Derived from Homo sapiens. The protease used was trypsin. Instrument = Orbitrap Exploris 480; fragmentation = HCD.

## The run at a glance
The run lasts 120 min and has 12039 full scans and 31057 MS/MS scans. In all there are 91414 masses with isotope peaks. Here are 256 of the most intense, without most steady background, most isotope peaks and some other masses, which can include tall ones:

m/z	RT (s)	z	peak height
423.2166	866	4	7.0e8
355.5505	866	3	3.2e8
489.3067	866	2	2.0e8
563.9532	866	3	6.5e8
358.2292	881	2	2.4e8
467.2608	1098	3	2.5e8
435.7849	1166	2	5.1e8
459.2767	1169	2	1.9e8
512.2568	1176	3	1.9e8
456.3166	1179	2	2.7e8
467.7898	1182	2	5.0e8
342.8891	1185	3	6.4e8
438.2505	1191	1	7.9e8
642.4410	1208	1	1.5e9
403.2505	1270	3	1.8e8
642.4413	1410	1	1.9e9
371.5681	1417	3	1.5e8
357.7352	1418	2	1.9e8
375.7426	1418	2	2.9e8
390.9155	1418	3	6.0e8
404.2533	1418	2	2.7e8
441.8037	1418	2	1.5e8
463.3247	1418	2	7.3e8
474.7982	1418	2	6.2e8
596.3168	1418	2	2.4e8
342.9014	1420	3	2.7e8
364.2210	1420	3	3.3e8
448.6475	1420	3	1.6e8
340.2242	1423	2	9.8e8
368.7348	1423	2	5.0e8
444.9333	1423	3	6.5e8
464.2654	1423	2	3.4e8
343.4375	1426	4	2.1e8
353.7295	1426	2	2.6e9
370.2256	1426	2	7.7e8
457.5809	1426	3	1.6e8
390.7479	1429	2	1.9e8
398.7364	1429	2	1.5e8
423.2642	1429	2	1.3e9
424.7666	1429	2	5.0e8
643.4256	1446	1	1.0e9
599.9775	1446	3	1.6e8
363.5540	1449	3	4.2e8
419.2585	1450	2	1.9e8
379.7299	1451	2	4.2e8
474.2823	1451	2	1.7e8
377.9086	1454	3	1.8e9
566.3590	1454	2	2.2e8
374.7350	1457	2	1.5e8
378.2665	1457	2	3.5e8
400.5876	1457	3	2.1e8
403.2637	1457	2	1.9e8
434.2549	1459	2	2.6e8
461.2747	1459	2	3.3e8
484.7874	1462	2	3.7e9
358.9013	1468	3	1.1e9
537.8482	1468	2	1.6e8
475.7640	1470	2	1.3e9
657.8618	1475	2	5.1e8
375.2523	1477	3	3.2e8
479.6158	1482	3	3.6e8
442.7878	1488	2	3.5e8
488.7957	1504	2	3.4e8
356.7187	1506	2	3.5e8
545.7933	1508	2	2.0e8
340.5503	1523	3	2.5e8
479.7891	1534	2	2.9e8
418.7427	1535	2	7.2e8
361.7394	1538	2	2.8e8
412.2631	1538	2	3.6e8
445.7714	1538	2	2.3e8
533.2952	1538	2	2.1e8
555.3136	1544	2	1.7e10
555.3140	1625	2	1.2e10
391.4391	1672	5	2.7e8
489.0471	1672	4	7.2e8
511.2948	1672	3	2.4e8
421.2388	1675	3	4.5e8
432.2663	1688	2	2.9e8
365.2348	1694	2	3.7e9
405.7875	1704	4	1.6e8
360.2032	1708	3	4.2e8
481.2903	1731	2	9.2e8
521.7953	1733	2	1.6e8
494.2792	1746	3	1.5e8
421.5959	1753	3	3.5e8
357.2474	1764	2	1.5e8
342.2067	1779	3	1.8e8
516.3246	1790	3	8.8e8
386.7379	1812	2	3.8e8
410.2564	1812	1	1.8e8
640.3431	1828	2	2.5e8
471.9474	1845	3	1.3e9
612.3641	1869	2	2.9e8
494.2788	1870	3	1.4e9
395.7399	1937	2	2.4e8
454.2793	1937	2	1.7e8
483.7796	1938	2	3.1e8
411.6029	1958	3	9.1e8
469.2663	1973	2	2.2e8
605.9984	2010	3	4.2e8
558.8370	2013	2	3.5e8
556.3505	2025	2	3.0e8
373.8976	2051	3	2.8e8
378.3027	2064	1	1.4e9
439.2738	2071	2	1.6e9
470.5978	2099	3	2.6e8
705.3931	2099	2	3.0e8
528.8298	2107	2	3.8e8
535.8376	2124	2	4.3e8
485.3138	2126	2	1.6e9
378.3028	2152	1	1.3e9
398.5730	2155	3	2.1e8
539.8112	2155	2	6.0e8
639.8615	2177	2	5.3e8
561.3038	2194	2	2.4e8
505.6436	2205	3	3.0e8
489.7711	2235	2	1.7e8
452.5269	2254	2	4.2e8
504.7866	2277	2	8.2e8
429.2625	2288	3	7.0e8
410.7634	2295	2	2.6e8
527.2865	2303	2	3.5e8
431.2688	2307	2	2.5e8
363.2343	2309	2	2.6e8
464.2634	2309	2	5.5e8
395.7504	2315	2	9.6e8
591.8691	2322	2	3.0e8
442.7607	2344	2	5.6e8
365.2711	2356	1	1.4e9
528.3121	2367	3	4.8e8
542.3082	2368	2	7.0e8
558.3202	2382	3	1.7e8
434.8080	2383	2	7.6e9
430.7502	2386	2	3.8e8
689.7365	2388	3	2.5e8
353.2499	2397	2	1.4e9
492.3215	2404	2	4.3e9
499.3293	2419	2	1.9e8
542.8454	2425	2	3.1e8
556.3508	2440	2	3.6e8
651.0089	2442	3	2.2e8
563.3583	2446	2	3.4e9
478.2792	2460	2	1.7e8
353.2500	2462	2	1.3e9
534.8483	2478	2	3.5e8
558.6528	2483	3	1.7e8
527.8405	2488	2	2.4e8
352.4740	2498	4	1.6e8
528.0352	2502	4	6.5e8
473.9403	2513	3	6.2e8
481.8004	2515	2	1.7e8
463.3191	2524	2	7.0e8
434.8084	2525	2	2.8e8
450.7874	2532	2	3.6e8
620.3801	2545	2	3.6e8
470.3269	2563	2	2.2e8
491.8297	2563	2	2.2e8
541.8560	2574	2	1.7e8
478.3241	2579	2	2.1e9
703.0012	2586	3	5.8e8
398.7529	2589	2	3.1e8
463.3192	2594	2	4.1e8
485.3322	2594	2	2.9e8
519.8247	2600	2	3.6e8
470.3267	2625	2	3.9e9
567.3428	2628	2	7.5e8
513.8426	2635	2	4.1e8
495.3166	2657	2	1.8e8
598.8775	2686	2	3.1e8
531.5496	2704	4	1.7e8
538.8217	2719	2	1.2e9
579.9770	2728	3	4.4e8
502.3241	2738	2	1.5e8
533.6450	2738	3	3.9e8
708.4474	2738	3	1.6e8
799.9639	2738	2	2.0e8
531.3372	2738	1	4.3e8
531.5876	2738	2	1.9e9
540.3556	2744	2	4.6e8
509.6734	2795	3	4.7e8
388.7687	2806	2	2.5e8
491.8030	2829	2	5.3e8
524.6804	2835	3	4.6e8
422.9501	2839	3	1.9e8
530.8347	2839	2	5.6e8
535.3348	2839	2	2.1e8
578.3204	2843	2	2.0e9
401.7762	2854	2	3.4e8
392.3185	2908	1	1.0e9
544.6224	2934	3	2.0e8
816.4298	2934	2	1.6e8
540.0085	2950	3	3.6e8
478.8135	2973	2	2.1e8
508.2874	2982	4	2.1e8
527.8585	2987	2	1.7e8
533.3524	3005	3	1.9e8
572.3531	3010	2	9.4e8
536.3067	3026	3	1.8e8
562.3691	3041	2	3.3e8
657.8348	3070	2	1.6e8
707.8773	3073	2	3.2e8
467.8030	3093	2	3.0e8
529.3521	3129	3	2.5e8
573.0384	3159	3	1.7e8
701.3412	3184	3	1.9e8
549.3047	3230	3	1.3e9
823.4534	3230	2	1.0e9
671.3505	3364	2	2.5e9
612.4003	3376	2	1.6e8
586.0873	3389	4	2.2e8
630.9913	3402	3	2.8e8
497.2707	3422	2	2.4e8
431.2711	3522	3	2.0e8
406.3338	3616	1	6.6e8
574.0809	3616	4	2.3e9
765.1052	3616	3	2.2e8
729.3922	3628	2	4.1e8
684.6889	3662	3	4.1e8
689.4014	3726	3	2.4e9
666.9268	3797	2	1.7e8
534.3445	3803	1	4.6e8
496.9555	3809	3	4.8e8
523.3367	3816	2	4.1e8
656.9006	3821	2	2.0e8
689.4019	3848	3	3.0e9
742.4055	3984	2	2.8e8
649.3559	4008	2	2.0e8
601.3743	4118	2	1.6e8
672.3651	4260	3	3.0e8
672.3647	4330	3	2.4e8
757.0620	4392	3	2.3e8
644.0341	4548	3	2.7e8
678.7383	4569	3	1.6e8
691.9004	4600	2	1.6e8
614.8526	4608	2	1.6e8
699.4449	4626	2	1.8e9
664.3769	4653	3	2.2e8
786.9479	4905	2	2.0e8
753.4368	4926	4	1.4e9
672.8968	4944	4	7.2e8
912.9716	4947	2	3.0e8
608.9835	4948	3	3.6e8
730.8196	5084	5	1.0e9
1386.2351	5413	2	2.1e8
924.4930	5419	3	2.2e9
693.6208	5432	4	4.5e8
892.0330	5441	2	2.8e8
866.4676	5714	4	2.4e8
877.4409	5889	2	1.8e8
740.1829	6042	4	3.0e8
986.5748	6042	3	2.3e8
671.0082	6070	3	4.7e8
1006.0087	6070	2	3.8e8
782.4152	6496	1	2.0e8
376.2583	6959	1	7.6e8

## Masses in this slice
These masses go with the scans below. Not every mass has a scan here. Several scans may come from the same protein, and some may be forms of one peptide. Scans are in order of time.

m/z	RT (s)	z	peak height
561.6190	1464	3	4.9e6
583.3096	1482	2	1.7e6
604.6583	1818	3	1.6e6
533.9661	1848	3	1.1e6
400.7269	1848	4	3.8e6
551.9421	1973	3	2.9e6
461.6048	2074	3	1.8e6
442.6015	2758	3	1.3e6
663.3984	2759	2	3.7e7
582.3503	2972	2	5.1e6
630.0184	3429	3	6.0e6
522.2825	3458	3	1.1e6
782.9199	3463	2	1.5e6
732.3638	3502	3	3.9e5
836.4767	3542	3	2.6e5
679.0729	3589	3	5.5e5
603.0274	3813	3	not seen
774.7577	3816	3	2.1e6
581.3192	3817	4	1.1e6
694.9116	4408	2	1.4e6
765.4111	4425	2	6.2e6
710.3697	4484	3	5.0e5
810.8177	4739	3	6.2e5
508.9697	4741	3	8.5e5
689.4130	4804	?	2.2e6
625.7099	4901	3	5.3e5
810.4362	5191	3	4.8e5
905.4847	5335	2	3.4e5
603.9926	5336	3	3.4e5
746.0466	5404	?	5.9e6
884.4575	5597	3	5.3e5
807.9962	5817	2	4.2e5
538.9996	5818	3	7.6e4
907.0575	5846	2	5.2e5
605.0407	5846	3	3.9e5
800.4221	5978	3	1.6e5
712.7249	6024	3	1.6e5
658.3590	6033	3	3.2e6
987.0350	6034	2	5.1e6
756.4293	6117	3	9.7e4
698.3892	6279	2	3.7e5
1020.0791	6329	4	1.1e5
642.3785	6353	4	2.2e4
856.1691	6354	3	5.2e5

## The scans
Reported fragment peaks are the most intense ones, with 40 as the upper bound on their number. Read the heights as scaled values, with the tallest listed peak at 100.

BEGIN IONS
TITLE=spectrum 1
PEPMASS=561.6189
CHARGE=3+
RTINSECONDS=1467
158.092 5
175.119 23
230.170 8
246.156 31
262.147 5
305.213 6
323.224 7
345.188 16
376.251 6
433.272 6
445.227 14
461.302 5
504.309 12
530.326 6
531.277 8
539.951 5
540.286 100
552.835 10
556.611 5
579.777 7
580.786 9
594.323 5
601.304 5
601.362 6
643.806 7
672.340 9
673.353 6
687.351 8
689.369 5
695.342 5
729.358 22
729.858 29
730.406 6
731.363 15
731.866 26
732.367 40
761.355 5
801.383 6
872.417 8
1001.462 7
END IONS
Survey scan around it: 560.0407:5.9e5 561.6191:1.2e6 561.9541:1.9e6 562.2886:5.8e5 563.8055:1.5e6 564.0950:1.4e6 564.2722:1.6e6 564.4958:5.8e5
Fragment annotation: 175.119 is y1+; 246.156 is y2+; 689.369 is y6+; 345.188 is y6++; 445.227 is y8++; 580.786 is y11++; 376.251 is b1+; 594.323 is b3+; 158.092 is y1-NH3+; 601.304 is y5-NH3+; 672.340 is y6-NH3+; 801.383 is y7-NH3+; 872.417 is y8-NH3+; 1001.462 is y9-NH3+; 530.326 is b3-CH4SO+; 601.362 is b4-CH4SO+; 730.406 is b5-CH4SO+; 540.286 is precursor-CH4SO+++; 305.213 is intact tag
Top hit: (+304.21)-AM(+15.99)AAEAEASREAR [confident]

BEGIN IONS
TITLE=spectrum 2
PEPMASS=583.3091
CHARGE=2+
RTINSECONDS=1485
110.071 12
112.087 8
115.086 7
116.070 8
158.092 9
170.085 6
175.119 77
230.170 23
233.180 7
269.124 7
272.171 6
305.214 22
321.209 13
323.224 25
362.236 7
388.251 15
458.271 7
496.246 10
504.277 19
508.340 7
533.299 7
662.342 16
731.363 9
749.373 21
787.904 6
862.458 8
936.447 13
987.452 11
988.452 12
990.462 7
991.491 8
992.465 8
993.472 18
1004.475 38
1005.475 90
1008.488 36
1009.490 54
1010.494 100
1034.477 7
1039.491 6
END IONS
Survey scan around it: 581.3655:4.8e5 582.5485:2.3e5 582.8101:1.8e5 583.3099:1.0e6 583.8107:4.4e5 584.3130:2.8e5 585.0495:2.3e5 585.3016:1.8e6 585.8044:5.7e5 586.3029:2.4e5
Fragment annotation: 175.119 is y1+; 533.299 is b2+; 862.458 is b5+; 991.491 is b6+; 158.092 is y1-NH3+; 112.087 is Imm-R-NH3; 305.214 is intact tag
Top hit: (+304.21)-NNTEVER [unlikely]; or (+304.21)-NNETVER [unlikely]

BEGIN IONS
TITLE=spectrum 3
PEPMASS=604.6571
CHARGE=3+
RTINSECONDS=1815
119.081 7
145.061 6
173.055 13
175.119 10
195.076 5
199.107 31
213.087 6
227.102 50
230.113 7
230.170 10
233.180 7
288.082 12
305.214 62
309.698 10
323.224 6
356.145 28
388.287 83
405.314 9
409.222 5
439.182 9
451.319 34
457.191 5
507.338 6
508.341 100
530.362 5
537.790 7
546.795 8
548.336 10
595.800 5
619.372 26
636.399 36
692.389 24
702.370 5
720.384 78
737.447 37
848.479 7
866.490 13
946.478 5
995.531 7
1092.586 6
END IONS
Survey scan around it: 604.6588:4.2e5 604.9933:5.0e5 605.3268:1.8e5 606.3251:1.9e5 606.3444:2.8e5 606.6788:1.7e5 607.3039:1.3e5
Fragment annotation: 451.319 is y1+; 508.341 is y2+; 636.399 is y3+; 737.447 is y4+; 866.490 is y5+; 995.531 is y6+; 1092.586 is y7+; 546.795 is y7++; 173.055 is b2+; 288.082 is b3+; 720.384 is b4+; 409.222 is b5++; 946.478 is b6+; 619.372 is y3-NH3+; 848.479 is y5-H2O+; 537.790 is y7-H2O++; 702.370 is b4-H2O+; 145.061 is a2+; 692.389 is a4+; 199.107 is int(PE-CO); 227.102 is int(PE); 230.113 is int(TQ); 356.145 is int(PEE); 457.191 is int(PEET); 530.362 is int(K(+304.21)P); 548.336 is int(DK(+304.21)); 305.214 is intact tag
Top hit: DGDK(+304.21)PEETQGK(+304.21) [confident]

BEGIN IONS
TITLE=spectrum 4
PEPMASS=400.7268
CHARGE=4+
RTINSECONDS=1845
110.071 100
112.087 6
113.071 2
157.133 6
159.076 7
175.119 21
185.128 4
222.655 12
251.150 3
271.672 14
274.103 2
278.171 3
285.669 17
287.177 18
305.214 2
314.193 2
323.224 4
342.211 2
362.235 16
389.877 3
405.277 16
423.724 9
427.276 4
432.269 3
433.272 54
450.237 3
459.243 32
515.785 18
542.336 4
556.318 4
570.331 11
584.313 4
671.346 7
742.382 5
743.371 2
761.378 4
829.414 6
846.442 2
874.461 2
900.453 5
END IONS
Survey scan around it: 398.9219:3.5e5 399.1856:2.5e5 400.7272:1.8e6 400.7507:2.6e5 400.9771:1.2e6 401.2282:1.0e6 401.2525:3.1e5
Fragment annotation: 175.119 is y1+; 222.655 is y3++; 287.177 is y4++; 846.442 is y7+; 423.724 is y7++; 459.243 is y8++; 515.785 is y9++; 584.313 is y10++; 389.877 is y10+++; 362.235 is b1+; 433.272 is b2+; 570.331 is b3+; 285.669 is b3++; 342.211 is b4++; 314.193 is y2-NH3+; 427.276 is y3-NH3+; 556.318 is y4-NH3+; 278.171 is y4-H2O++; 671.346 is y5-NH3+; 742.382 is y6-NH3+; 829.414 is y7-NH3+; 900.453 is y8-NH3+; 450.237 is y8-H2O++; 405.277 is a2+; 542.336 is a3+; 157.133 is int(LA-CO); 159.076 is int(AS); 185.128 is int(LA); 251.150 is int(HL); 274.103 is int(SAD); 110.071 is Imm-H; 112.087 is Imm-R-NH3; 305.214 is intact tag
Top hit: (+304.21)-GAHLASADELRR [confident]

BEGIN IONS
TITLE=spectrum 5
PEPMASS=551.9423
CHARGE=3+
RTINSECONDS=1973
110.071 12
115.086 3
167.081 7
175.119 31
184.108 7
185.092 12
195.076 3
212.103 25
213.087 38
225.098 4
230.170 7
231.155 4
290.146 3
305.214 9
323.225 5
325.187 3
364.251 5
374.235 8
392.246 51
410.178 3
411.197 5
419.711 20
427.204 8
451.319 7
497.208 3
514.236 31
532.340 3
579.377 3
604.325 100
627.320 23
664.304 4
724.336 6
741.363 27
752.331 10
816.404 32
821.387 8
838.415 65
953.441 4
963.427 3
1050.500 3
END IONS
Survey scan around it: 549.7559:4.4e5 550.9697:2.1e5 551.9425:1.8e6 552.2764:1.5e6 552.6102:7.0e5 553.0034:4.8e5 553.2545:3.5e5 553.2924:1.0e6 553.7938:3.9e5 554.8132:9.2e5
Fragment annotation: 175.119 is y1+; 290.146 is y2+; 427.204 is y3+; 514.236 is y4+; 627.320 is y5+; 741.363 is y6+; 838.415 is y7+; 419.711 is y7++; 953.441 is y8+; 1050.500 is y9+; 392.246 is b1+; 604.325 is b3+; 816.404 is b5+; 410.178 is y3-NH3+; 497.208 is y4-NH3+; 724.336 is y6-NH3+; 821.387 is y7-NH3+; 411.197 is y7-NH3++; 364.251 is a1+; 184.108 is int(PN-CO); 185.092 is int(PD-CO); 212.103 is int(PN); 213.087 is int(PD); 225.098 is int(SH); 325.187 is int(PNL); 664.304 is int(PNLSHD); 110.071 is Imm-H; 305.214 is intact tag
Top hit: (+304.21)-SPDPDPNLSHDR [confident]

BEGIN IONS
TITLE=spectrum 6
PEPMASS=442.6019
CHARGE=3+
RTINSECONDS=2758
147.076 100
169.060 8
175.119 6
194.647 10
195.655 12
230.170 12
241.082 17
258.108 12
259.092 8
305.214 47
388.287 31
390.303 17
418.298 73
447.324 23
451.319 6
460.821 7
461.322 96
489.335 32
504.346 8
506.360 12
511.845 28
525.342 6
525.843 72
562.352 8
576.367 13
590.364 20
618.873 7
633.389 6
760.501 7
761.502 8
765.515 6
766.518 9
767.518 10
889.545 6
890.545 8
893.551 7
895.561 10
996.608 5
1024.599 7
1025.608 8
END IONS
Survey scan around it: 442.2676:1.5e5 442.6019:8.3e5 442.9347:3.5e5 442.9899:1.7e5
Fragment annotation: 147.076 is y2+; 418.298 is b1+; 489.335 is b2+; 461.322 is b3++; 525.843 is b4++; 590.364 is b5++; 618.873 is b6++; 258.108 is y3-H2O+; 390.303 is a1+; 241.082 is int(EE-H2O); 259.092 is int(EE); 504.346 is int(AK(+304.21)); 562.352 is int(K(+304.21)E); 633.389 is int(AK(+304.21)E); 305.214 is intact tag
Top hit: (+304.21)-IAK(+304.21)EEGA [confident]

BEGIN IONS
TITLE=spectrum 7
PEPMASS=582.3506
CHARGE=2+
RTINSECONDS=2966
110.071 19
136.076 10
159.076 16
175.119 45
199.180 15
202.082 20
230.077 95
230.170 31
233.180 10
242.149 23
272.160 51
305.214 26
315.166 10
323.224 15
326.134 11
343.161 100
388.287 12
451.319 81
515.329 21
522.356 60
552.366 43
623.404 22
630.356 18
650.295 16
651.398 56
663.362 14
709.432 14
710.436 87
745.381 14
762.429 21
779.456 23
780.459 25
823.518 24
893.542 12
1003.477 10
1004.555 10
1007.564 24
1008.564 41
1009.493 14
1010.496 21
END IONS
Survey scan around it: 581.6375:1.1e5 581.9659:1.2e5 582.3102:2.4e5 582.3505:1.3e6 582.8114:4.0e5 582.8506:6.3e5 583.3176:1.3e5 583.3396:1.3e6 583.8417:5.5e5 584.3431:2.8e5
Fragment annotation: 451.319 is y1+; 522.356 is y2+; 651.398 is y3+; 779.456 is y4+; 159.076 is b2+; 272.160 is b3+; 762.429 is y4-NH3+; 305.214 is intact tag
Top hit: TGILQEAK(+304.21) [confident]

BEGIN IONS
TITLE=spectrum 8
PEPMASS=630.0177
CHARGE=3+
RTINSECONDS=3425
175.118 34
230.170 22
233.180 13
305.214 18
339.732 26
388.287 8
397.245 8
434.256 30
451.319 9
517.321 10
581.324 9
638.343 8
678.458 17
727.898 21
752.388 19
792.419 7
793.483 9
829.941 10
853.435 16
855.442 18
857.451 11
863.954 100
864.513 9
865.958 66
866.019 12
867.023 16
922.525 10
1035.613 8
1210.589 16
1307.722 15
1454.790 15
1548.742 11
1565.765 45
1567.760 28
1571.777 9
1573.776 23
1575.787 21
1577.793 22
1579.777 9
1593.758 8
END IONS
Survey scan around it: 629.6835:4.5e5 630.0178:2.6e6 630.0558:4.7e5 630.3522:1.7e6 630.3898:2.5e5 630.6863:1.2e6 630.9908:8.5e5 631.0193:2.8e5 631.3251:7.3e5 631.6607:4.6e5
Fragment annotation: 175.118 is y1+; 678.458 is y3+; 339.732 is y3++; 793.483 is y4+; 397.245 is y4++; 922.525 is y5+; 1035.613 is y6+; 1307.722 is y9+; 1454.790 is y10+; 727.898 is y10++; 434.256 is b1+; 581.324 is b2+; 638.343 is b3+; 752.388 is b4+; 853.435 is b5+; 1210.589 is b8+; 305.214 is intact tag
Top hit: (+304.21)-EFGNTLEDK(+304.21)AR [confident]

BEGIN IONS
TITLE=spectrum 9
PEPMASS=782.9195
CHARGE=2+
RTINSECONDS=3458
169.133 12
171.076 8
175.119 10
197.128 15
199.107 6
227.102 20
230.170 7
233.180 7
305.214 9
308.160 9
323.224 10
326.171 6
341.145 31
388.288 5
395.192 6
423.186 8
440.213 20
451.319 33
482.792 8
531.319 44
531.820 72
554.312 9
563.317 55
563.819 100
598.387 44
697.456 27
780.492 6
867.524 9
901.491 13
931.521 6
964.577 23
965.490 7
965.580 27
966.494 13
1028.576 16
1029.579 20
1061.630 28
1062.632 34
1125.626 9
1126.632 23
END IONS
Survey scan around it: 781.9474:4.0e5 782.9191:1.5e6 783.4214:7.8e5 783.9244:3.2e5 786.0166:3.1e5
Fragment annotation: 451.319 is y1+; 598.387 is y2+; 697.456 is y3+; 931.521 is y5+; 1028.576 is y6+; 1125.626 is y7+; 563.317 is y7++; 197.128 is b2+; 326.171 is b3+; 440.213 is b4+; 780.492 is y4-CH4SO+; 867.524 is y5-CH4SO+; 964.577 is y6-CH4SO+; 1061.630 is y7-CH4SO+; 531.319 is y7-CH4SO++; 554.312 is y7-H2O++; 308.160 is b3-H2O+; 423.186 is b4-NH3+; 169.133 is a2+; 341.145 is int(PEN); 305.214 is intact tag; 965.580 is y6-CH4SO+ iso1; 1029.579 is y6+ iso1; 1062.632 is y7-CH4SO+ iso1
Top hit: VPENPPSM(+15.99)VFK(+304.21) [confident]

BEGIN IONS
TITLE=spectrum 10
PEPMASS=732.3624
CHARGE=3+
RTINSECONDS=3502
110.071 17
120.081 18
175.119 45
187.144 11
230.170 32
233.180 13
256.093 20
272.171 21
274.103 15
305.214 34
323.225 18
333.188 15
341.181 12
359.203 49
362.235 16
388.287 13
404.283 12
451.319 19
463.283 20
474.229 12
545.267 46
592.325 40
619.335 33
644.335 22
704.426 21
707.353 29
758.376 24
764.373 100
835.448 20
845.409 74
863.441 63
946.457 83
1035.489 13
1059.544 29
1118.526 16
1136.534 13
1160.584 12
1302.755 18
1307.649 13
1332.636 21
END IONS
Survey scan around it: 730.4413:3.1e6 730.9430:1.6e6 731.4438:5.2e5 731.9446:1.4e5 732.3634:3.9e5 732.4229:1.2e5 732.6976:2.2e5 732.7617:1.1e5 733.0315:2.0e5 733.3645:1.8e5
Fragment annotation: 175.119 is y1+; 272.171 is y2+; 359.203 is y3+; 474.229 is y4+; 545.267 is y5+; 644.335 is y6+; 758.376 is y7+; 845.409 is y8+; 946.457 is y9+; 1059.544 is y10+; 1160.584 is y11+; 1332.636 is y13+; 362.235 is b1+; 463.283 is b2+; 592.325 is b3+; 707.353 is b4+; 764.373 is b5+; 863.441 is b6+; 1035.489 is b8+; 1136.534 is b9+; 1118.526 is b9-H2O+; 835.448 is a6+; 256.093 is int(N(+0.98)GT-H2O); 274.103 is int(N(+0.98)GT); 305.214 is intact tag
Top hit: (+304.21)-GTEN(+0.98)GVN(+0.98)GTLTSNVADSPR [confident]

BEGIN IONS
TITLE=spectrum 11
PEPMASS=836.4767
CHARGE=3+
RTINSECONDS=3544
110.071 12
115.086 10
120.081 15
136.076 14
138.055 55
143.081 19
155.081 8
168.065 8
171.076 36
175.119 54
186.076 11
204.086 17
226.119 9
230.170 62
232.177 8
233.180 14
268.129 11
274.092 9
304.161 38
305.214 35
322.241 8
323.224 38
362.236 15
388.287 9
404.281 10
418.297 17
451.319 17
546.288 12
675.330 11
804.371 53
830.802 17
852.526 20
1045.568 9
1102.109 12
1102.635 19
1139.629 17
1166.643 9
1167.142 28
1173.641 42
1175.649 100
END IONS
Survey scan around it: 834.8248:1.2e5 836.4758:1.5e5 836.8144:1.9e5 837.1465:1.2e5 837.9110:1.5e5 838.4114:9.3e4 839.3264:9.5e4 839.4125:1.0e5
Fragment annotation: 175.119 is y1+; 304.161 is y2+; 546.288 is y4+; 675.330 is y5+; 804.371 is y6+; 1045.568 is y11++; 418.297 is b1+; 852.526 is b6++; 1102.635 is b10++; 830.802 is precursor-NH3+++; 136.076 is Imm-Y; 305.214 is intact tag
Top hit: (+304.21)-IEK(+304.21)K(+304.21)YD(+14.02)EELEER [possible]; or (+304.21)-IE(+14.02)K(+304.21)K(+304.21)YDEELEER [possible]

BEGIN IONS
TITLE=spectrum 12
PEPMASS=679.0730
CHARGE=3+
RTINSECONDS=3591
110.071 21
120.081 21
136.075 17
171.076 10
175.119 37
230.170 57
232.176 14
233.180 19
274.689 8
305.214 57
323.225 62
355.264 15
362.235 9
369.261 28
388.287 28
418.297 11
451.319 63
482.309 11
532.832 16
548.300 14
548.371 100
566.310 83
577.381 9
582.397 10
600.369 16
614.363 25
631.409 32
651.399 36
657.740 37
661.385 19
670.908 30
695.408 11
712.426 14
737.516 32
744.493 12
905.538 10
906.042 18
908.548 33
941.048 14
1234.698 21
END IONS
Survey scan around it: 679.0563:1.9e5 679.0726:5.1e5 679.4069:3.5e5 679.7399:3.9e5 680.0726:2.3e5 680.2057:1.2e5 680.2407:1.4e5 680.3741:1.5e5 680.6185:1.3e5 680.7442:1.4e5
Fragment annotation: 451.319 is y1+; 548.371 is y2+; 274.689 is y2++; 695.408 is y3+; 737.516 is b1+; 369.261 is b1++; 482.309 is b3++; 532.832 is b4++; 614.363 is b5++; 670.908 is b6++; 631.409 is y3-CH4SO+; 744.493 is y4-CH4SO+; 1234.698 is y8-CH4SO+; 657.740 is precursor-CH4SO+++; 136.075 is Imm-Y; 305.214 is intact tag
Top hit: (+304.21)-K(+304.21)PETYLM(+15.99)PK(+304.21) [confident]

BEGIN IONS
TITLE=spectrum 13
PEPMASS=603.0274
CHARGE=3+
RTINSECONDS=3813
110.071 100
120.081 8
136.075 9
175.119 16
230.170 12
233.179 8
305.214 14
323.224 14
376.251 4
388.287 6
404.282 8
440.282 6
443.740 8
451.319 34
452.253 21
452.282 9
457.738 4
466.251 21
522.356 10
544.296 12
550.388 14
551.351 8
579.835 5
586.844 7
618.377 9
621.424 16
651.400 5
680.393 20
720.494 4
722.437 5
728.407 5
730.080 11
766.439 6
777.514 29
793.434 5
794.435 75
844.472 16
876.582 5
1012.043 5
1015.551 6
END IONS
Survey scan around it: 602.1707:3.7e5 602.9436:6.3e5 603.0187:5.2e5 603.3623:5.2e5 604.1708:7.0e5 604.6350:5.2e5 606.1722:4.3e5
Fragment annotation: 451.319 is y1+; 550.388 is y2+; 621.424 is y3+; 720.494 is y4+; 777.514 is y5+; 876.582 is y6+; 452.282 is b1+; 551.351 is b2+; 680.393 is b3+; 794.435 is b4+; 466.251 is b5++; 544.296 is b7++; 457.738 is b5-NH3++; 766.439 is a4+; 110.071 is Imm-H; 120.081 is Imm-F; 305.214 is intact tag
Top hit: (+304.21)-FVENHVGVAVK(+304.21) [confident]

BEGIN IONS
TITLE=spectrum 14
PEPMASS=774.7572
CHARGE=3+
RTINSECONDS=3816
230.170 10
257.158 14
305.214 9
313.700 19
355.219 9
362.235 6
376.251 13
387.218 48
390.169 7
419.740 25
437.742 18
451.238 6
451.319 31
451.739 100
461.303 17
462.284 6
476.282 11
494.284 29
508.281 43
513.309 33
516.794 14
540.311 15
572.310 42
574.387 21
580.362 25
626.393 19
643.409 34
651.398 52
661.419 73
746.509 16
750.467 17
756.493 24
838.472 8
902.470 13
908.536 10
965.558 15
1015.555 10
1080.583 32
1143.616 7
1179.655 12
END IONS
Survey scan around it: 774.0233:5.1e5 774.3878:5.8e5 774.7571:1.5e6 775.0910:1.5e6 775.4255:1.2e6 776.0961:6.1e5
Fragment annotation: 451.319 is y1+; 580.362 is y2+; 651.398 is y3+; 750.467 is y4+; 908.536 is y6+; 965.558 is y7+; 1080.583 is y8+; 1179.655 is y9+; 376.251 is b1+; 513.309 is b2+; 257.158 is b2++; 626.393 is b3+; 313.700 is b3++; 387.218 is b4++; 902.470 is b5+; 451.739 is b5++; 1015.555 is b6+; 508.281 is b6++; 1143.616 is b7+; 572.310 is b7++; 838.472 is b5-CH4SO+; 390.169 is int(LM(+15.99)E); 305.214 is intact tag
Top hit: (+304.21)-AHLM(+15.99)EIQVN(+0.98)GGTVAEK(+304.21) [confident]

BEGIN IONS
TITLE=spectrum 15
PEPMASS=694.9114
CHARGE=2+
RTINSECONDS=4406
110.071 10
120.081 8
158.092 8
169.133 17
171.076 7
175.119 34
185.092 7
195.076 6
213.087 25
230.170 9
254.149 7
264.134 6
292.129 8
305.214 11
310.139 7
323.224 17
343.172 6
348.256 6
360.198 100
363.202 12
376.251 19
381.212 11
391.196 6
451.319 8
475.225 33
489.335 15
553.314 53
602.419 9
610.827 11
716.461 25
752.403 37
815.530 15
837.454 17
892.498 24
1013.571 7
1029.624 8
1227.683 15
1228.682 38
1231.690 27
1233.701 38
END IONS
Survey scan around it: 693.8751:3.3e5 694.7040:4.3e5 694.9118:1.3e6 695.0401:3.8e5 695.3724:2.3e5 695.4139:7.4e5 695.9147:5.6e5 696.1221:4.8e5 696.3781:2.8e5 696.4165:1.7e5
Fragment annotation: 175.119 is y1+; 360.198 is y3+; 475.225 is y4+; 1013.571 is y9+; 376.251 is b1+; 489.335 is b2+; 602.419 is b3+; 716.461 is b4+; 815.530 is b5+; 1029.624 is b7+; 158.092 is y1-NH3+; 343.172 is y3-NH3+; 348.256 is a1+; 305.214 is intact tag
Top hit: (+304.21)-ALLNVVDNAR [confident]

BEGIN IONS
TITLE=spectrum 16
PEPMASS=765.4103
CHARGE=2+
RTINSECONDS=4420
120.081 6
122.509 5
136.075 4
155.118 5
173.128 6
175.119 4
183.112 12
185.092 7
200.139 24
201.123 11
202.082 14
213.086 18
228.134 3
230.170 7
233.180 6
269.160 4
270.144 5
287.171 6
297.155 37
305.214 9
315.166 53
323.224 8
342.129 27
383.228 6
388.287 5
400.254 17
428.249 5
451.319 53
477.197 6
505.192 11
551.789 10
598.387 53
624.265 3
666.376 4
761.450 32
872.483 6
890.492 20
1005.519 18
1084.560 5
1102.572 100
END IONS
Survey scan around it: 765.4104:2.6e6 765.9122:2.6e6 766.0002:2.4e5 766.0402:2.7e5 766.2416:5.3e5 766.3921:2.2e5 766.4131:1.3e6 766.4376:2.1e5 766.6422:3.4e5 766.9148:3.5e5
Fragment annotation: 451.319 is y1+; 598.387 is y2+; 761.450 is y3+; 890.492 is y4+; 1005.519 is y5+; 1102.572 is y6+; 551.789 is y6++; 201.123 is b2+; 315.166 is b3+; 428.249 is b4+; 872.483 is y4-H2O+; 1084.560 is y6-H2O+; 183.112 is b2-H2O+; 297.155 is b3-H2O+; 173.128 is a2+; 287.171 is a3+; 400.254 is a4+; 185.092 is int(PD-CO); 200.139 is int(NI-CO); 202.082 is int(SN); 213.086 is int(PD); 228.134 is int(NI); 342.129 is int(PDE); 505.192 is int(PDEY); 120.081 is Imm-F; 136.075 is Imm-Y; 305.214 is intact tag
Top hit: ISNIPDEYFK(+304.21) [confident]

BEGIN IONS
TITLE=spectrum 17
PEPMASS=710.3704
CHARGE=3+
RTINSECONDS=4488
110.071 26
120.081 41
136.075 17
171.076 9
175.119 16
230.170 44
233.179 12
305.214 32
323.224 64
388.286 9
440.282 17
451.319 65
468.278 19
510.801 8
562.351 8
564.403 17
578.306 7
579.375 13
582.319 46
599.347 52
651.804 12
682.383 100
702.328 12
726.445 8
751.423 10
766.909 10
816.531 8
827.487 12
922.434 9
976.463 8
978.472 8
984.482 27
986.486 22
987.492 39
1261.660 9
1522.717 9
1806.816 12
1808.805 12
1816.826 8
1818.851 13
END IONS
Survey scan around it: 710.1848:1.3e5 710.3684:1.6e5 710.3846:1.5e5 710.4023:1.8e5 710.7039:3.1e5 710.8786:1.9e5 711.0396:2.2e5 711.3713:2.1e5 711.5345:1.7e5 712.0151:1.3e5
Fragment annotation: 451.319 is y1+; 579.375 is y2+; 726.445 is y3+; 827.487 is y4+; 651.804 is b7++; 702.328 is b8++; 562.351 is y2-NH3+; 922.434 is b4-NH3+; 120.081 is Imm-F; 305.214 is intact tag
Top hit: (+304.21)-M(+15.99)REW(+15.99)FSETFQK(+304.21) [unlikely]

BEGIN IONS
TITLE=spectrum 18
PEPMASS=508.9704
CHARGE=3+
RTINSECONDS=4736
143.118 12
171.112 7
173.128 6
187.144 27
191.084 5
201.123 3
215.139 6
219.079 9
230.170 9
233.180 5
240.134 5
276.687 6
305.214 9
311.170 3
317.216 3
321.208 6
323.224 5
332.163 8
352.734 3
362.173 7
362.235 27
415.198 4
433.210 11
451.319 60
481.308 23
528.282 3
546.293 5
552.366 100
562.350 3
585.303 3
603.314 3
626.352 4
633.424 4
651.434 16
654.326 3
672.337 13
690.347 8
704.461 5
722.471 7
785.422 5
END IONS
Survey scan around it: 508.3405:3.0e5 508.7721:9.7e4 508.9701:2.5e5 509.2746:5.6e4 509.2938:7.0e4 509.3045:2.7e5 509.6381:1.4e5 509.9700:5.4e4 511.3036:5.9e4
Fragment annotation: 451.319 is y1+; 552.366 is y2+; 276.687 is y2++; 651.434 is y3+; 722.471 is y4+; 215.139 is b2+; 362.173 is b3+; 433.210 is b4+; 546.293 is b5+; 603.314 is b6+; 690.347 is b7+; 633.424 is y3-H2O+; 317.216 is y3-H2O++; 704.461 is y4-H2O+; 352.734 is y4-H2O++; 415.198 is b4-H2O+; 528.282 is b5-H2O+; 585.303 is b6-H2O+; 626.352 is b7-CH4SO+; 672.337 is b7-H2O+; 785.422 is b8-H2O+; 187.144 is a2+; 143.118 is int(LG-CO); 171.112 is int(LG); 173.128 is int(SL-CO); 191.084 is int(M(+15.99)A-CO); 201.123 is int(SL); 219.079 is int(M(+15.99)A); 332.163 is int(LM(+15.99)A); 305.214 is intact tag
Top hit: TLM(+15.99)ALGSLAVTK(+304.21) [confident]

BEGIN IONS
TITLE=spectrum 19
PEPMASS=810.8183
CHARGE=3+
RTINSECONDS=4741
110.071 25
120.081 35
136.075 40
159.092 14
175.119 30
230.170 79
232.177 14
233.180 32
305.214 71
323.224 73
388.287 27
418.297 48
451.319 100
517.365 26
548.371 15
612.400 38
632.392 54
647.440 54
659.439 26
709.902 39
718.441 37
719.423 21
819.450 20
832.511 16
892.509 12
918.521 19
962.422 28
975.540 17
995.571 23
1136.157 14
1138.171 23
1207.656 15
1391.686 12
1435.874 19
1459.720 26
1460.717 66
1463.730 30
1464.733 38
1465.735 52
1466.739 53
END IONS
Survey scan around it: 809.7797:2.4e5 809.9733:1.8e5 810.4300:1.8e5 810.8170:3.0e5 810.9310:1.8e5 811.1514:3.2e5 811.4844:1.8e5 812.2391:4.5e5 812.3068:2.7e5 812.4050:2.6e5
Fragment annotation: 451.319 is y1+; 647.440 is y3+; 612.400 is y6++; 1435.874 is y8+; 718.441 is y8++; 418.297 is b1+; 517.365 is b2+; 632.392 is b3+; 719.423 is b4+; 832.511 is b5+; 995.571 is b6+; 1207.656 is b8+; 892.509 is b11++; 136.075 is Imm-Y; 305.214 is intact tag
Top hit: (+304.21)-LVN(+0.98)SLYPDGSK(+304.21)PVK(+304.21) [confident]

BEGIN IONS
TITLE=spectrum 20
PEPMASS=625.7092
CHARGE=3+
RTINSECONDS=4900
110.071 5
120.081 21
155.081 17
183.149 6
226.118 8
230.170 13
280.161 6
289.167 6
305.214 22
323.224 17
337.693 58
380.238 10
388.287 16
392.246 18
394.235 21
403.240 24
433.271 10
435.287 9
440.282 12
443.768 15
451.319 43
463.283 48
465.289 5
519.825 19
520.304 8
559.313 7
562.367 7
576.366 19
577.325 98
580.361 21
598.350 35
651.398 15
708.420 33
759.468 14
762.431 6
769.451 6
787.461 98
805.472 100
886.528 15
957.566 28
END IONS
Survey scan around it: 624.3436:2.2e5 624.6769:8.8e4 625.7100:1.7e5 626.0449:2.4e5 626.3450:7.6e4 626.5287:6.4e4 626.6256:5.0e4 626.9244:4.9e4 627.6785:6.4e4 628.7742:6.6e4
Fragment annotation: 451.319 is y1+; 580.361 is y2+; 651.398 is y3+; 708.420 is y4+; 805.472 is y5+; 403.240 is y5++; 433.271 is b2+; 520.304 is b3+; 577.325 is b4+; 787.461 is b6+; 886.528 is b7+; 957.566 is b8+; 394.235 is y5-H2O++; 559.313 is b4-H2O+; 769.451 is b6-H2O+; 759.468 is a6+; 155.081 is int(GP); 226.118 is int(PGA); 305.214 is intact tag
Top hit: (+304.21)-GASGPLVALPGAEK(+304.21) [confident]

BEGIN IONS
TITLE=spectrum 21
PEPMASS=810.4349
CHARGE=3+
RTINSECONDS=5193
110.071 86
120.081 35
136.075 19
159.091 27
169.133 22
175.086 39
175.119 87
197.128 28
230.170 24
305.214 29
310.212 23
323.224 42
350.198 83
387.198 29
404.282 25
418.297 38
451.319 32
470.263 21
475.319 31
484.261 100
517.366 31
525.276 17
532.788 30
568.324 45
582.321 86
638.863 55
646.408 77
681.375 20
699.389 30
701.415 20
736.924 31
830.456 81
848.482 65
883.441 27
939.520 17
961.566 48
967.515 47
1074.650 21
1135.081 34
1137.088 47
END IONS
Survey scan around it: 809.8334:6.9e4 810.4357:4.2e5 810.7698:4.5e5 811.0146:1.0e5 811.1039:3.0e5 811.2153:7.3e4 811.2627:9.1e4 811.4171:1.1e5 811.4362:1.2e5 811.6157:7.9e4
Fragment annotation: 175.119 is y1+; 387.198 is y3+; 699.389 is y6+; 350.198 is y6++; 418.297 is b1+; 517.366 is b2+; 646.408 is b3+; 848.482 is b4+; 961.566 is b5+; 1074.650 is b6+; 681.375 is y6-H2O+; 883.441 is y15-H2O++; 525.276 is int(PDVGR); 159.091 is Imm-W; 305.214 is intact tag
Top hit: (+304.21)-LVEW(+15.99)IIVQC(+57.02)GPDVGRPDR [probable]

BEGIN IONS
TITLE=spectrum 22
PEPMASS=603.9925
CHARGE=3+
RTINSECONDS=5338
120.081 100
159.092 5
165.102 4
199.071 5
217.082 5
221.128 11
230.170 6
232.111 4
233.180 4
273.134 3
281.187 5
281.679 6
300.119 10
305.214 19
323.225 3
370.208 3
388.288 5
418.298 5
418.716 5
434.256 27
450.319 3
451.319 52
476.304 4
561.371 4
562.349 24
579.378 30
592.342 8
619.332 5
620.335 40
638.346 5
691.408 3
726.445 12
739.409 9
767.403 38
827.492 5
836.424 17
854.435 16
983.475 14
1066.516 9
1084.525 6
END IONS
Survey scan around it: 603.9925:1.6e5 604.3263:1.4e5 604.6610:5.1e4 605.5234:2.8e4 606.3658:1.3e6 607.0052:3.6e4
Fragment annotation: 451.319 is y1+; 579.378 is y2+; 726.445 is y3+; 827.492 is y4+; 434.256 is b1+; 620.335 is b2+; 767.403 is b3+; 854.435 is b4+; 983.475 is b5+; 1084.525 is b6+; 561.371 is y2-H2O+; 562.349 is y2-NH3+; 281.679 is y2-NH3++; 836.424 is b4-H2O+; 1066.516 is b6-H2O+; 592.342 is a2+; 739.409 is a3+; 199.071 is int(SE-H2O); 217.082 is int(SE); 120.081 is Imm-F; 159.092 is Imm-W; 305.214 is intact tag
Top hit: (+304.21)-EWFSETFQK(+304.21) [confident]

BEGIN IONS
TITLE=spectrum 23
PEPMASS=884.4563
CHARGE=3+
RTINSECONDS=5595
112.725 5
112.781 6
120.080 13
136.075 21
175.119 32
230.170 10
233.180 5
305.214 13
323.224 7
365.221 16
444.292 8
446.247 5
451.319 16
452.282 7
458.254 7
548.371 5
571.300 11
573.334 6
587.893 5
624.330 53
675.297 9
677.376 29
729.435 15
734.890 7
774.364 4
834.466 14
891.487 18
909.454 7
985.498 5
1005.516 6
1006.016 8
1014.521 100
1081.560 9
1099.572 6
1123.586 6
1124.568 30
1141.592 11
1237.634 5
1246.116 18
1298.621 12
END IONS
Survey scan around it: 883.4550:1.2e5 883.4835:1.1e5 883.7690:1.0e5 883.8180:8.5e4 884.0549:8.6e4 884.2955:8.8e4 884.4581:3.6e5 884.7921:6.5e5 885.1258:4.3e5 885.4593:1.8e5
Fragment annotation: 175.119 is y1+; 444.292 is y4+; 573.334 is y5+; 729.435 is y6+; 365.221 is y6++; 458.254 is y8++; 1141.592 is y10+; 571.300 is y10++; 677.376 is y12++; 734.890 is y13++; 909.454 is y16++; 1014.521 is y18++; 452.282 is b1+; 624.330 is b3+; 834.466 is b5+; 891.487 is b6+; 1298.621 is b9+; 1123.586 is y10-H2O+; 1124.568 is y10-NH3+; 1005.516 is y18-H2O++; 1006.016 is y18-NH3++; 675.297 is int(PLGYED); 120.080 is Imm-F; 136.075 is Imm-Y; 305.214 is intact tag
Top hit: (+304.21)-FGDPLGYEDVIPEADREGVIR [confident]

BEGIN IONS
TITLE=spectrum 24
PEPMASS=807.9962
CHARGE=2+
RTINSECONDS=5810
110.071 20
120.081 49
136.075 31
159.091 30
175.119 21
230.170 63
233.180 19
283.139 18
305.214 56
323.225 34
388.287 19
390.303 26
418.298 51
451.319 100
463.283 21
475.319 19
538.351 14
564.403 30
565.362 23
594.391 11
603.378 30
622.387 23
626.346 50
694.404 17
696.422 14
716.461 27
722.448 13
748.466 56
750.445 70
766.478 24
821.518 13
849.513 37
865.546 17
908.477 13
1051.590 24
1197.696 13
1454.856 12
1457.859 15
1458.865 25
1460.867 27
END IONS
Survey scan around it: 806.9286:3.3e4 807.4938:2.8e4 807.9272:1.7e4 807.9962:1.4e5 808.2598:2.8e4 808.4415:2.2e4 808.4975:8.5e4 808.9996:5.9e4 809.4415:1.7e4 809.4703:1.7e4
Fragment annotation: 451.319 is y1+; 564.403 is y2+; 766.478 is y3+; 865.546 is y4+; 1197.696 is y7+; 418.298 is b1+; 475.319 is b2+; 622.387 is b3+; 750.445 is b4+; 849.513 is b5+; 1051.590 is b6+; 748.466 is y3-H2O+; 390.303 is a1+; 594.391 is a3+; 722.448 is a4+; 821.518 is a5+; 120.081 is Imm-F; 159.091 is Imm-W; 305.214 is intact tag
Top hit: (+304.21)-LGFQVW(+15.99)LK(+304.21) [probable]

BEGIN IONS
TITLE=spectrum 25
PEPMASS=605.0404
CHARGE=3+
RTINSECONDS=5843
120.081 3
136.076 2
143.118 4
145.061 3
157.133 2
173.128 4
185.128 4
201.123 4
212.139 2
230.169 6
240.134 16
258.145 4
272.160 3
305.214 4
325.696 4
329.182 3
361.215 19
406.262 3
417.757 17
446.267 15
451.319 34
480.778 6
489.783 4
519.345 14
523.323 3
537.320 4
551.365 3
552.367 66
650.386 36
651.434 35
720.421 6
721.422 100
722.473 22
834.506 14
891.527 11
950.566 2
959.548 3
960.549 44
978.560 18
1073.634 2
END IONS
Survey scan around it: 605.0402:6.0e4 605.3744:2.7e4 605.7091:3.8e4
Against scan 18, the neutral mass is about 288.21 Da heavier. The peaks in common include that scan's y1+, y2+, y3+ and y4+. Moved by the same mass: that scan's b3+ to 650.386, b4+ to 721.422, b5+ to 834.506, b6+ to 891.527, b7+ to 978.560.
Fragment annotation: 451.319 is y1+; 552.367 is y2+; 651.434 is y3+; 722.473 is y4+; 406.262 is b1+; 519.345 is b2+; 650.386 is b3+; 721.422 is b4+; 834.506 is b5+; 891.527 is b6+; 978.560 is b7+; 960.549 is b7-H2O+; 1073.634 is b8-H2O+; 950.566 is a7+; 145.061 is int(GS); 157.133 is int(AL-CO); 173.128 is int(SL-CO); 185.128 is int(AL); 201.123 is int(SL); 240.134 is int(LGS-H2O); 258.145 is int(LGS); 272.160 is int(SLA); 329.182 is int(ALGS); 305.214 is intact tag
Top hit: (+304.21)-TLMALGSLAVTK(+304.21) [confident]

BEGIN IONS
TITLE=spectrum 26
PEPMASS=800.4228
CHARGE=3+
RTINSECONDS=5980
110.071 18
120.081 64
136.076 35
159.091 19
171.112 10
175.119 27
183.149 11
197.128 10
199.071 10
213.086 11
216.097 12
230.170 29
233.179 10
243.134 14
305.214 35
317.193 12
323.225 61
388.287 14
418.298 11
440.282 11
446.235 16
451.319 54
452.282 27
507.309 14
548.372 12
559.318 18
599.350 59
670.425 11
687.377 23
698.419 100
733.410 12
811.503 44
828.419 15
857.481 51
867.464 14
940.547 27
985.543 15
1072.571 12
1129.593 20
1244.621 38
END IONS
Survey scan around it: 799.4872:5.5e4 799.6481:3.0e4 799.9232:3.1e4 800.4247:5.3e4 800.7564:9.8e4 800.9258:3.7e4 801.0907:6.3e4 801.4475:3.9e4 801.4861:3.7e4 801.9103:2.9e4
Fragment annotation: 175.119 is y1+; 317.193 is y3+; 446.235 is y4+; 559.318 is y5+; 687.377 is y6+; 857.481 is y8+; 985.543 is y9+; 1072.571 is y10+; 1129.593 is y11+; 1244.621 is y12+; 452.282 is b1+; 599.350 is b2+; 698.419 is b3+; 811.503 is b4+; 940.547 is b5+; 670.425 is a3+; 171.112 is int(GL); 216.097 is int(SQ); 243.134 is int(LE); 120.081 is Imm-F; 305.214 is intact tag
Top hit: (+304.21)-FFVLESQN(+0.98)GSQGLQLEAAR [confident]

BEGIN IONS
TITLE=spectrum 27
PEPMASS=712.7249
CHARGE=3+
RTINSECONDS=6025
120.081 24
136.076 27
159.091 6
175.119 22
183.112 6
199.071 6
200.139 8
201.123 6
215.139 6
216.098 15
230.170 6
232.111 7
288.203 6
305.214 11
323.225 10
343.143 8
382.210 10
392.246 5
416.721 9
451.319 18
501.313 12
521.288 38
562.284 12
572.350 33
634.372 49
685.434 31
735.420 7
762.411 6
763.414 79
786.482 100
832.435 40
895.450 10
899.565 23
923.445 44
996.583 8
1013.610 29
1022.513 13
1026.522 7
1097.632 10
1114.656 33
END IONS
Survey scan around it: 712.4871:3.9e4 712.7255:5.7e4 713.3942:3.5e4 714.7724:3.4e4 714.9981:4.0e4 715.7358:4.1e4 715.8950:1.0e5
Fragment annotation: 175.119 is y1+; 288.203 is y2+; 501.313 is y4+; 572.350 is y5+; 685.434 is y6+; 786.482 is y7+; 899.565 is y8+; 1013.610 is y9+; 1114.656 is y10+; 392.246 is b1+; 521.288 is b2+; 634.372 is b3+; 763.414 is b4+; 923.445 is b5+; 1022.513 is b6+; 996.583 is y9-NH3+; 1097.632 is y10-NH3+; 735.420 is a4+; 895.450 is a5+; 183.112 is int(VT-H2O); 201.123 is int(VT); 215.139 is int(IT); 216.098 is int(TN); 305.214 is intact tag
Top hit: (+304.21)-SELEC(+57.02)VTNITLANVIR [confident]

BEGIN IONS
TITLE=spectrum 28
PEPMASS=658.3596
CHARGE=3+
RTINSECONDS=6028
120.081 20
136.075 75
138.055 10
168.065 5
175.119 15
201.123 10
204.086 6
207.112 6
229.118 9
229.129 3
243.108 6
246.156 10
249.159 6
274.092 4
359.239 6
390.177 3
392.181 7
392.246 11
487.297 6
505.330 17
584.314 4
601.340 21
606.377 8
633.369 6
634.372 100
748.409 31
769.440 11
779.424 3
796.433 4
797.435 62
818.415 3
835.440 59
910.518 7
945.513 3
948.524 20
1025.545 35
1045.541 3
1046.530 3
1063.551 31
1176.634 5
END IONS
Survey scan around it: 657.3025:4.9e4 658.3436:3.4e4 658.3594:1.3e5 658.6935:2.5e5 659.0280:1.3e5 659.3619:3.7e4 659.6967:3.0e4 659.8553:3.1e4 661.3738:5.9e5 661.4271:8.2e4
Fragment annotation: 175.119 is y1+; 246.156 is y2+; 359.239 is y3+; 487.297 is y4+; 601.340 is y5+; 748.409 is y6+; 835.440 is y7+; 948.524 is y8+; 1063.551 is y9+; 1176.634 is y10+; 392.246 is b1+; 505.330 is b2+; 634.372 is b3+; 797.435 is b4+; 910.518 is b5+; 1025.545 is b6+; 229.129 is y2-NH3+; 584.314 is y5-NH3+; 818.415 is y7-NH3+; 1045.541 is y9-H2O+; 1046.530 is y9-NH3+; 779.424 is b4-H2O+; 606.377 is a3+; 769.440 is a4+; 201.123 is int(LS); 229.118 is int(LD); 243.108 is int(NQ); 390.177 is int(FNQ); 392.181 is int(YLD); 120.081 is Imm-F; 136.075 is Imm-Y
Top hit: (+304.21)-SLEYLDLSFNQIAR [confident]

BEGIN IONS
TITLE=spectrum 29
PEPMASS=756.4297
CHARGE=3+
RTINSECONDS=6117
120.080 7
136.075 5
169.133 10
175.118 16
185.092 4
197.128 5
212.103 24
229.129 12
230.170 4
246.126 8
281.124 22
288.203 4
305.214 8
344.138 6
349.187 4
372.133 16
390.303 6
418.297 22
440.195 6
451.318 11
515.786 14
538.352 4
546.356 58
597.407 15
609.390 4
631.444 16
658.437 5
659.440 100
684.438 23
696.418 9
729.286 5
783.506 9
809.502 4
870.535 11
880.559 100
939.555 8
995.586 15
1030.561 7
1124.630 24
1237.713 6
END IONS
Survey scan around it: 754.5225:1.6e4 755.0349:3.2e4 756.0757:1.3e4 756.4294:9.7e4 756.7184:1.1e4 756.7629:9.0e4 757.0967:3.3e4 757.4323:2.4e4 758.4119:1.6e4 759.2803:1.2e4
Fragment annotation: 175.118 is y1+; 288.203 is y2+; 597.407 is y5+; 684.438 is y6+; 783.506 is y7+; 880.559 is y8+; 995.586 is y9+; 1124.630 is y10+; 1237.713 is y11+; 418.297 is b1+; 546.356 is b2+; 659.440 is b3+; 870.535 is b5+; 1030.561 is b6+; 390.303 is a1+; 631.444 is a3+; 169.133 is int(PV-CO); 185.092 is int(SP); 197.128 is int(PV); 212.103 is int(PN); 372.133 is int(PNC(+57.02)); 729.286 is int(PNC(+57.02)IED); 305.214 is intact tag
Top hit: (+304.21)-LQLPNC(+57.02)IEDPVSPIVLR [confident]

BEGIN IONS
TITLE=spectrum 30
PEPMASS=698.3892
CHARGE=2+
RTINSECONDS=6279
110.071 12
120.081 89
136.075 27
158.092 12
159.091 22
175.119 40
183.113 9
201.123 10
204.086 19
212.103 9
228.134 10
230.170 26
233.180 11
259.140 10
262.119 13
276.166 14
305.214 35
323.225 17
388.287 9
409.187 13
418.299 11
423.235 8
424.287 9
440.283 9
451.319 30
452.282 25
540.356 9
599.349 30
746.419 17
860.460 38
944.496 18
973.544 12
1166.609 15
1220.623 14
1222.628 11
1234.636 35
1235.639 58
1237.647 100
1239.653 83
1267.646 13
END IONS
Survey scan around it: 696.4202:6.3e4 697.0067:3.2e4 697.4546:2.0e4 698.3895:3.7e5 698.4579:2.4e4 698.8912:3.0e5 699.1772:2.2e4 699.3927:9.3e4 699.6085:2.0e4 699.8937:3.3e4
Fragment annotation: 175.119 is y1+; 276.166 is y2+; 423.235 is y3+; 944.496 is y7+; 452.282 is b1+; 599.349 is b2+; 746.419 is b3+; 860.460 is b4+; 973.544 is b5+; 158.092 is y1-NH3+; 259.140 is y2-NH3+; 424.287 is a1+; 409.187 is int(FFN); 120.081 is Imm-F; 305.214 is intact tag
Top hit: (+304.21)-FFFNIFTR [confident]

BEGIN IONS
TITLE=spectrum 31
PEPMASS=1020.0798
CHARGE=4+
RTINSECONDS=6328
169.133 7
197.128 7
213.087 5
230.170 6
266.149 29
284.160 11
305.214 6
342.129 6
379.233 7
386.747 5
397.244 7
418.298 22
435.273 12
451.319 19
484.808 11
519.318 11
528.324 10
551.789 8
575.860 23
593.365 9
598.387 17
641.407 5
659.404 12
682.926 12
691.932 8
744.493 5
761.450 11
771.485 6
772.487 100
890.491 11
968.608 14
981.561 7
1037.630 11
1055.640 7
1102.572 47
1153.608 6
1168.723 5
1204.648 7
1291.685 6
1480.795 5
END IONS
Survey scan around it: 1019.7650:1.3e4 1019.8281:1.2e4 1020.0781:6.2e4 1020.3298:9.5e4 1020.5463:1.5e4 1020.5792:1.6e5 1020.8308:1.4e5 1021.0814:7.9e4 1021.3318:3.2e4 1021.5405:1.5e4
Against scan 16, this peptide measures about 2547.48 Da heavier. Recurring here: scan 16's y1+, y2+, y3+, y4+, y6+ and y6++.
Fragment annotation: 451.319 is y1+; 598.387 is y2+; 761.450 is y3+; 890.491 is y4+; 1102.572 is y6+; 551.789 is y6++; 981.561 is y11++; 1153.608 is y14++; 1291.685 is y16++; 418.298 is b1+; 659.404 is b4+; 772.487 is b5+; 968.608 is b7+; 1055.640 is b8+; 1168.723 is b9+; 1037.630 is b8-H2O+; 744.493 is a5+; 169.133 is int(PV-CO); 197.128 is int(PV); 213.087 is int(PD); 266.149 is int(PVS-H2O); 284.160 is int(PVS); 342.129 is int(PDE); 397.244 is int(LPVS); 305.214 is intact tag
Top hit: (+304.21)-LPSGLPVSLLTLYLDNN(+0.98)K(+304.21)ISNIPDEYFK(+304.21) [possible]; or (+304.21)-LPSGLPVSLLTLYLDN(+0.98)NK(+304.21)ISNIPDEYFK(+304.21) [unlikely]; or (+304.21)-LPSGLPVSLLTLYLDNNK(+304.21)ISN(+0.98)IPDEYFK(+304.21) [unlikely]

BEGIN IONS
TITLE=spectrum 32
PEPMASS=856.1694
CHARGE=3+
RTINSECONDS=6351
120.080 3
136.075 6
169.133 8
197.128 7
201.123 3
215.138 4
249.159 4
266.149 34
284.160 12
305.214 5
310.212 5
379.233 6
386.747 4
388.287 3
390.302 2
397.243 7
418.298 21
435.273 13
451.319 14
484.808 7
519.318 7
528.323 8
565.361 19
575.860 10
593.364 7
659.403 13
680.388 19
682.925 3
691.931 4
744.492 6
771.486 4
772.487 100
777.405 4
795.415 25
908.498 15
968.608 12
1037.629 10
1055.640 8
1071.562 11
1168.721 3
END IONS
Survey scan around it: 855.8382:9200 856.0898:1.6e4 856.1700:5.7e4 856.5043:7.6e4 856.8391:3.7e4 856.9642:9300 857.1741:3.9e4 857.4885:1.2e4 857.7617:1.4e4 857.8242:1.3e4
Fragment annotation: 451.319 is y1+; 565.361 is y2+; 680.388 is y3+; 795.415 is y4+; 908.498 is y5+; 1071.562 is y6+; 418.298 is b1+; 659.403 is b4+; 772.487 is b5+; 968.608 is b7+; 1055.640 is b8+; 1168.721 is b9+; 777.405 is y4-H2O+; 1037.629 is b8-H2O+; 390.302 is a1+; 744.492 is a5+; 169.133 is int(PV-CO); 197.128 is int(PV); 201.123 is int(SL); 215.138 is int(LT); 266.149 is int(PVS-H2O); 284.160 is int(PVS); 310.212 is int(LPV); 397.243 is int(LPVS); 136.075 is Imm-Y; 305.214 is intact tag
Top hit: (+304.21)-LPSGLPVSLLTLYLDN(+0.98)NK(+304.21) [confident]

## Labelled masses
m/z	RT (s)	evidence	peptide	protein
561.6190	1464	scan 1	(+304.21)-AM(+15.99)AAEAEASREAR	STOM
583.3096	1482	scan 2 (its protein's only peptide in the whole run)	(+304.21)-NNTEVER (only a guess)	RNF213, if the peptide is right (rests on one peptide)
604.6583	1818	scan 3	DGDK(+304.21)PEETQGK(+304.21)	GANAB
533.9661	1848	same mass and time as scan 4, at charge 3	(+304.21)-GAHLASADELRR	SUSD5
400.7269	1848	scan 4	(+304.21)-GAHLASADELRR	SUSD5
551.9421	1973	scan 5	(+304.21)-SPDPDPNLSHDR	SYNPO2 (or a close relative)
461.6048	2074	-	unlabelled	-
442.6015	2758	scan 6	(+304.21)-IAK(+304.21)EEGA	RPL3
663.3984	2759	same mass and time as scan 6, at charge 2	(+304.21)-IAK(+304.21)EEGA	RPL3
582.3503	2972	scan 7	TGILQEAK(+304.21)	SYNPO2 (or a close relative)
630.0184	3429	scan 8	(+304.21)-EFGNTLEDK(+304.21)AR	APOC1
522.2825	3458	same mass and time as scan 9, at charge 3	VPENPPSM(+15.99)VFK(+304.21)	TAGLN
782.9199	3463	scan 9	VPENPPSM(+15.99)VFK(+304.21)	TAGLN
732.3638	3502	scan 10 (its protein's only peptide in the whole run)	(+304.21)-GTEN(+0.98)GVN(+0.98)GTLTSNVADSPR	TRAM1 (rests on one peptide)
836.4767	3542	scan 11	(+304.21)-IEK(+304.21)K(+304.21)YD(+14.02)EELEER (site uncertain)	TAGLN
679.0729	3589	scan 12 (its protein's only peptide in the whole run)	(+304.21)-K(+304.21)PETYLM(+15.99)PK(+304.21)	NCF1B (or a close relative) (rests on one peptide)
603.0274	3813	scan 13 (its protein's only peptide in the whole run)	(+304.21)-FVENHVGVAVK(+304.21)	ADSS1 (rests on one peptide)
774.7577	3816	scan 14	(+304.21)-AHLM(+15.99)EIQVN(+0.98)GGTVAEK(+304.21)	RPL3
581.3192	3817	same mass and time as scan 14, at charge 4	(+304.21)-AHLM(+15.99)EIQVN(+0.98)GGTVAEK(+304.21)	RPL3
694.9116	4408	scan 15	(+304.21)-ALLNVVDNAR	PLD3
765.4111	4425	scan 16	ISNIPDEYFK(+304.21)	LUM
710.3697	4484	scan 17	(+304.21)-M(+15.99)REW(+15.99)FSETFQK(+304.21) (only a guess)	APOC1, if the peptide is right
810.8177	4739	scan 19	(+304.21)-LVN(+0.98)SLYPDGSK(+304.21)PVK(+304.21)	TAGLN
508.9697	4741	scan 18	TLM(+15.99)ALGSLAVTK(+304.21)	TAGLN
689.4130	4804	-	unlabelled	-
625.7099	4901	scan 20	(+304.21)-GASGPLVALPGAEK(+304.21)	SYNPO2 (or a close relative)
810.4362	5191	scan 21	(+304.21)-LVEW(+15.99)IIVQC(+57.02)GPDVGRPDR	TAGLN
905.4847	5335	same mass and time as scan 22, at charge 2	(+304.21)-EWFSETFQK(+304.21)	APOC1
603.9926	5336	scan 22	(+304.21)-EWFSETFQK(+304.21)	APOC1
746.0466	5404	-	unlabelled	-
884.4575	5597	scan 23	(+304.21)-FGDPLGYEDVIPEADREGVIR	ITGAM
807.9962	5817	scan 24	(+304.21)-LGFQVW(+15.99)LK(+304.21)	TAGLN
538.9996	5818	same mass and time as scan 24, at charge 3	(+304.21)-LGFQVW(+15.99)LK(+304.21)	TAGLN
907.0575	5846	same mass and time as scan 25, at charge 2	(+304.21)-TLMALGSLAVTK(+304.21)	TAGLN
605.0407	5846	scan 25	(+304.21)-TLMALGSLAVTK(+304.21)	TAGLN
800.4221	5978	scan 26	(+304.21)-FFVLESQN(+0.98)GSQGLQLEAAR	SUSD5
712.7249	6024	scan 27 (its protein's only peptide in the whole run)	(+304.21)-SELEC(+57.02)VTNITLANVIR	WASF2 (rests on one peptide)
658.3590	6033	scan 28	(+304.21)-SLEYLDLSFNQIAR	LUM
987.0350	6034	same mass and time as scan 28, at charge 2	(+304.21)-SLEYLDLSFNQIAR	LUM
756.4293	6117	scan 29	(+304.21)-LQLPNC(+57.02)IEDPVSPIVLR	ITGAM
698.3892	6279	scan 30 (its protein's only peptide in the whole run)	(+304.21)-FFFNIFTR	TFPI (rests on one peptide)
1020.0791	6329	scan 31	(+304.21)-LPSGLPVSLLTLYLDNN(+0.98)K(+304.21)ISNIPDEYFK(+304.21) (site uncertain)	LUM
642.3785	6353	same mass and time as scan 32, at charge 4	(+304.21)-LPSGLPVSLLTLYLDN(+0.98)NK(+304.21)	LUM
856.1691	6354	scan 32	(+304.21)-LPSGLPVSLLTLYLDN(+0.98)NK(+304.21)	LUM

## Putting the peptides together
- Scans 4 and 26: 2 peptides of Sushi domain-containing protein 5 (SUSD5, O60279). These scans cover residues 40-58 and 65-76 of its 629 residues.
- Scans 5, 7 and 20: 3 peptides of Isoform 2 of Synaptopodin-2 (SYNPO2, Q9UMS6-2). These scans cover residues 210-223, 226-237 and 681-688 of its 1261 residues. Each could also come from a close relative.
- Scans 6 and 14: 2 peptides of Large ribosomal subunit protein uL3 (RPL3, P39023). These scans cover residues 178-193 and 397-403 of its 403 residues.
- Scans 8 and 22: 2 peptides of Apolipoprotein C-I (APOC1, P02654). These scans cover residues 39-49 and 66-74 of its 83 residues. Scan 17 may belong here too.
- Scans 9, 11, 18, 19, 21, 24 and 25: 6 peptides of Transgelin (TAGLN, Q01995). These scans cover residues 18-47, 50-57, 65-89 and 129-140 of its 201 residues.
- Scans 16, 28, 31 and 32: 4 peptides of Lumican (LUM, P51884). These scans cover residues 185-226 of its 338 residues.
- Scans 23 and 29: 2 peptides of Integrin alpha-M (ITGAM, P11215). These scans cover residues 262-282 and 716-732 of its 1152 residues.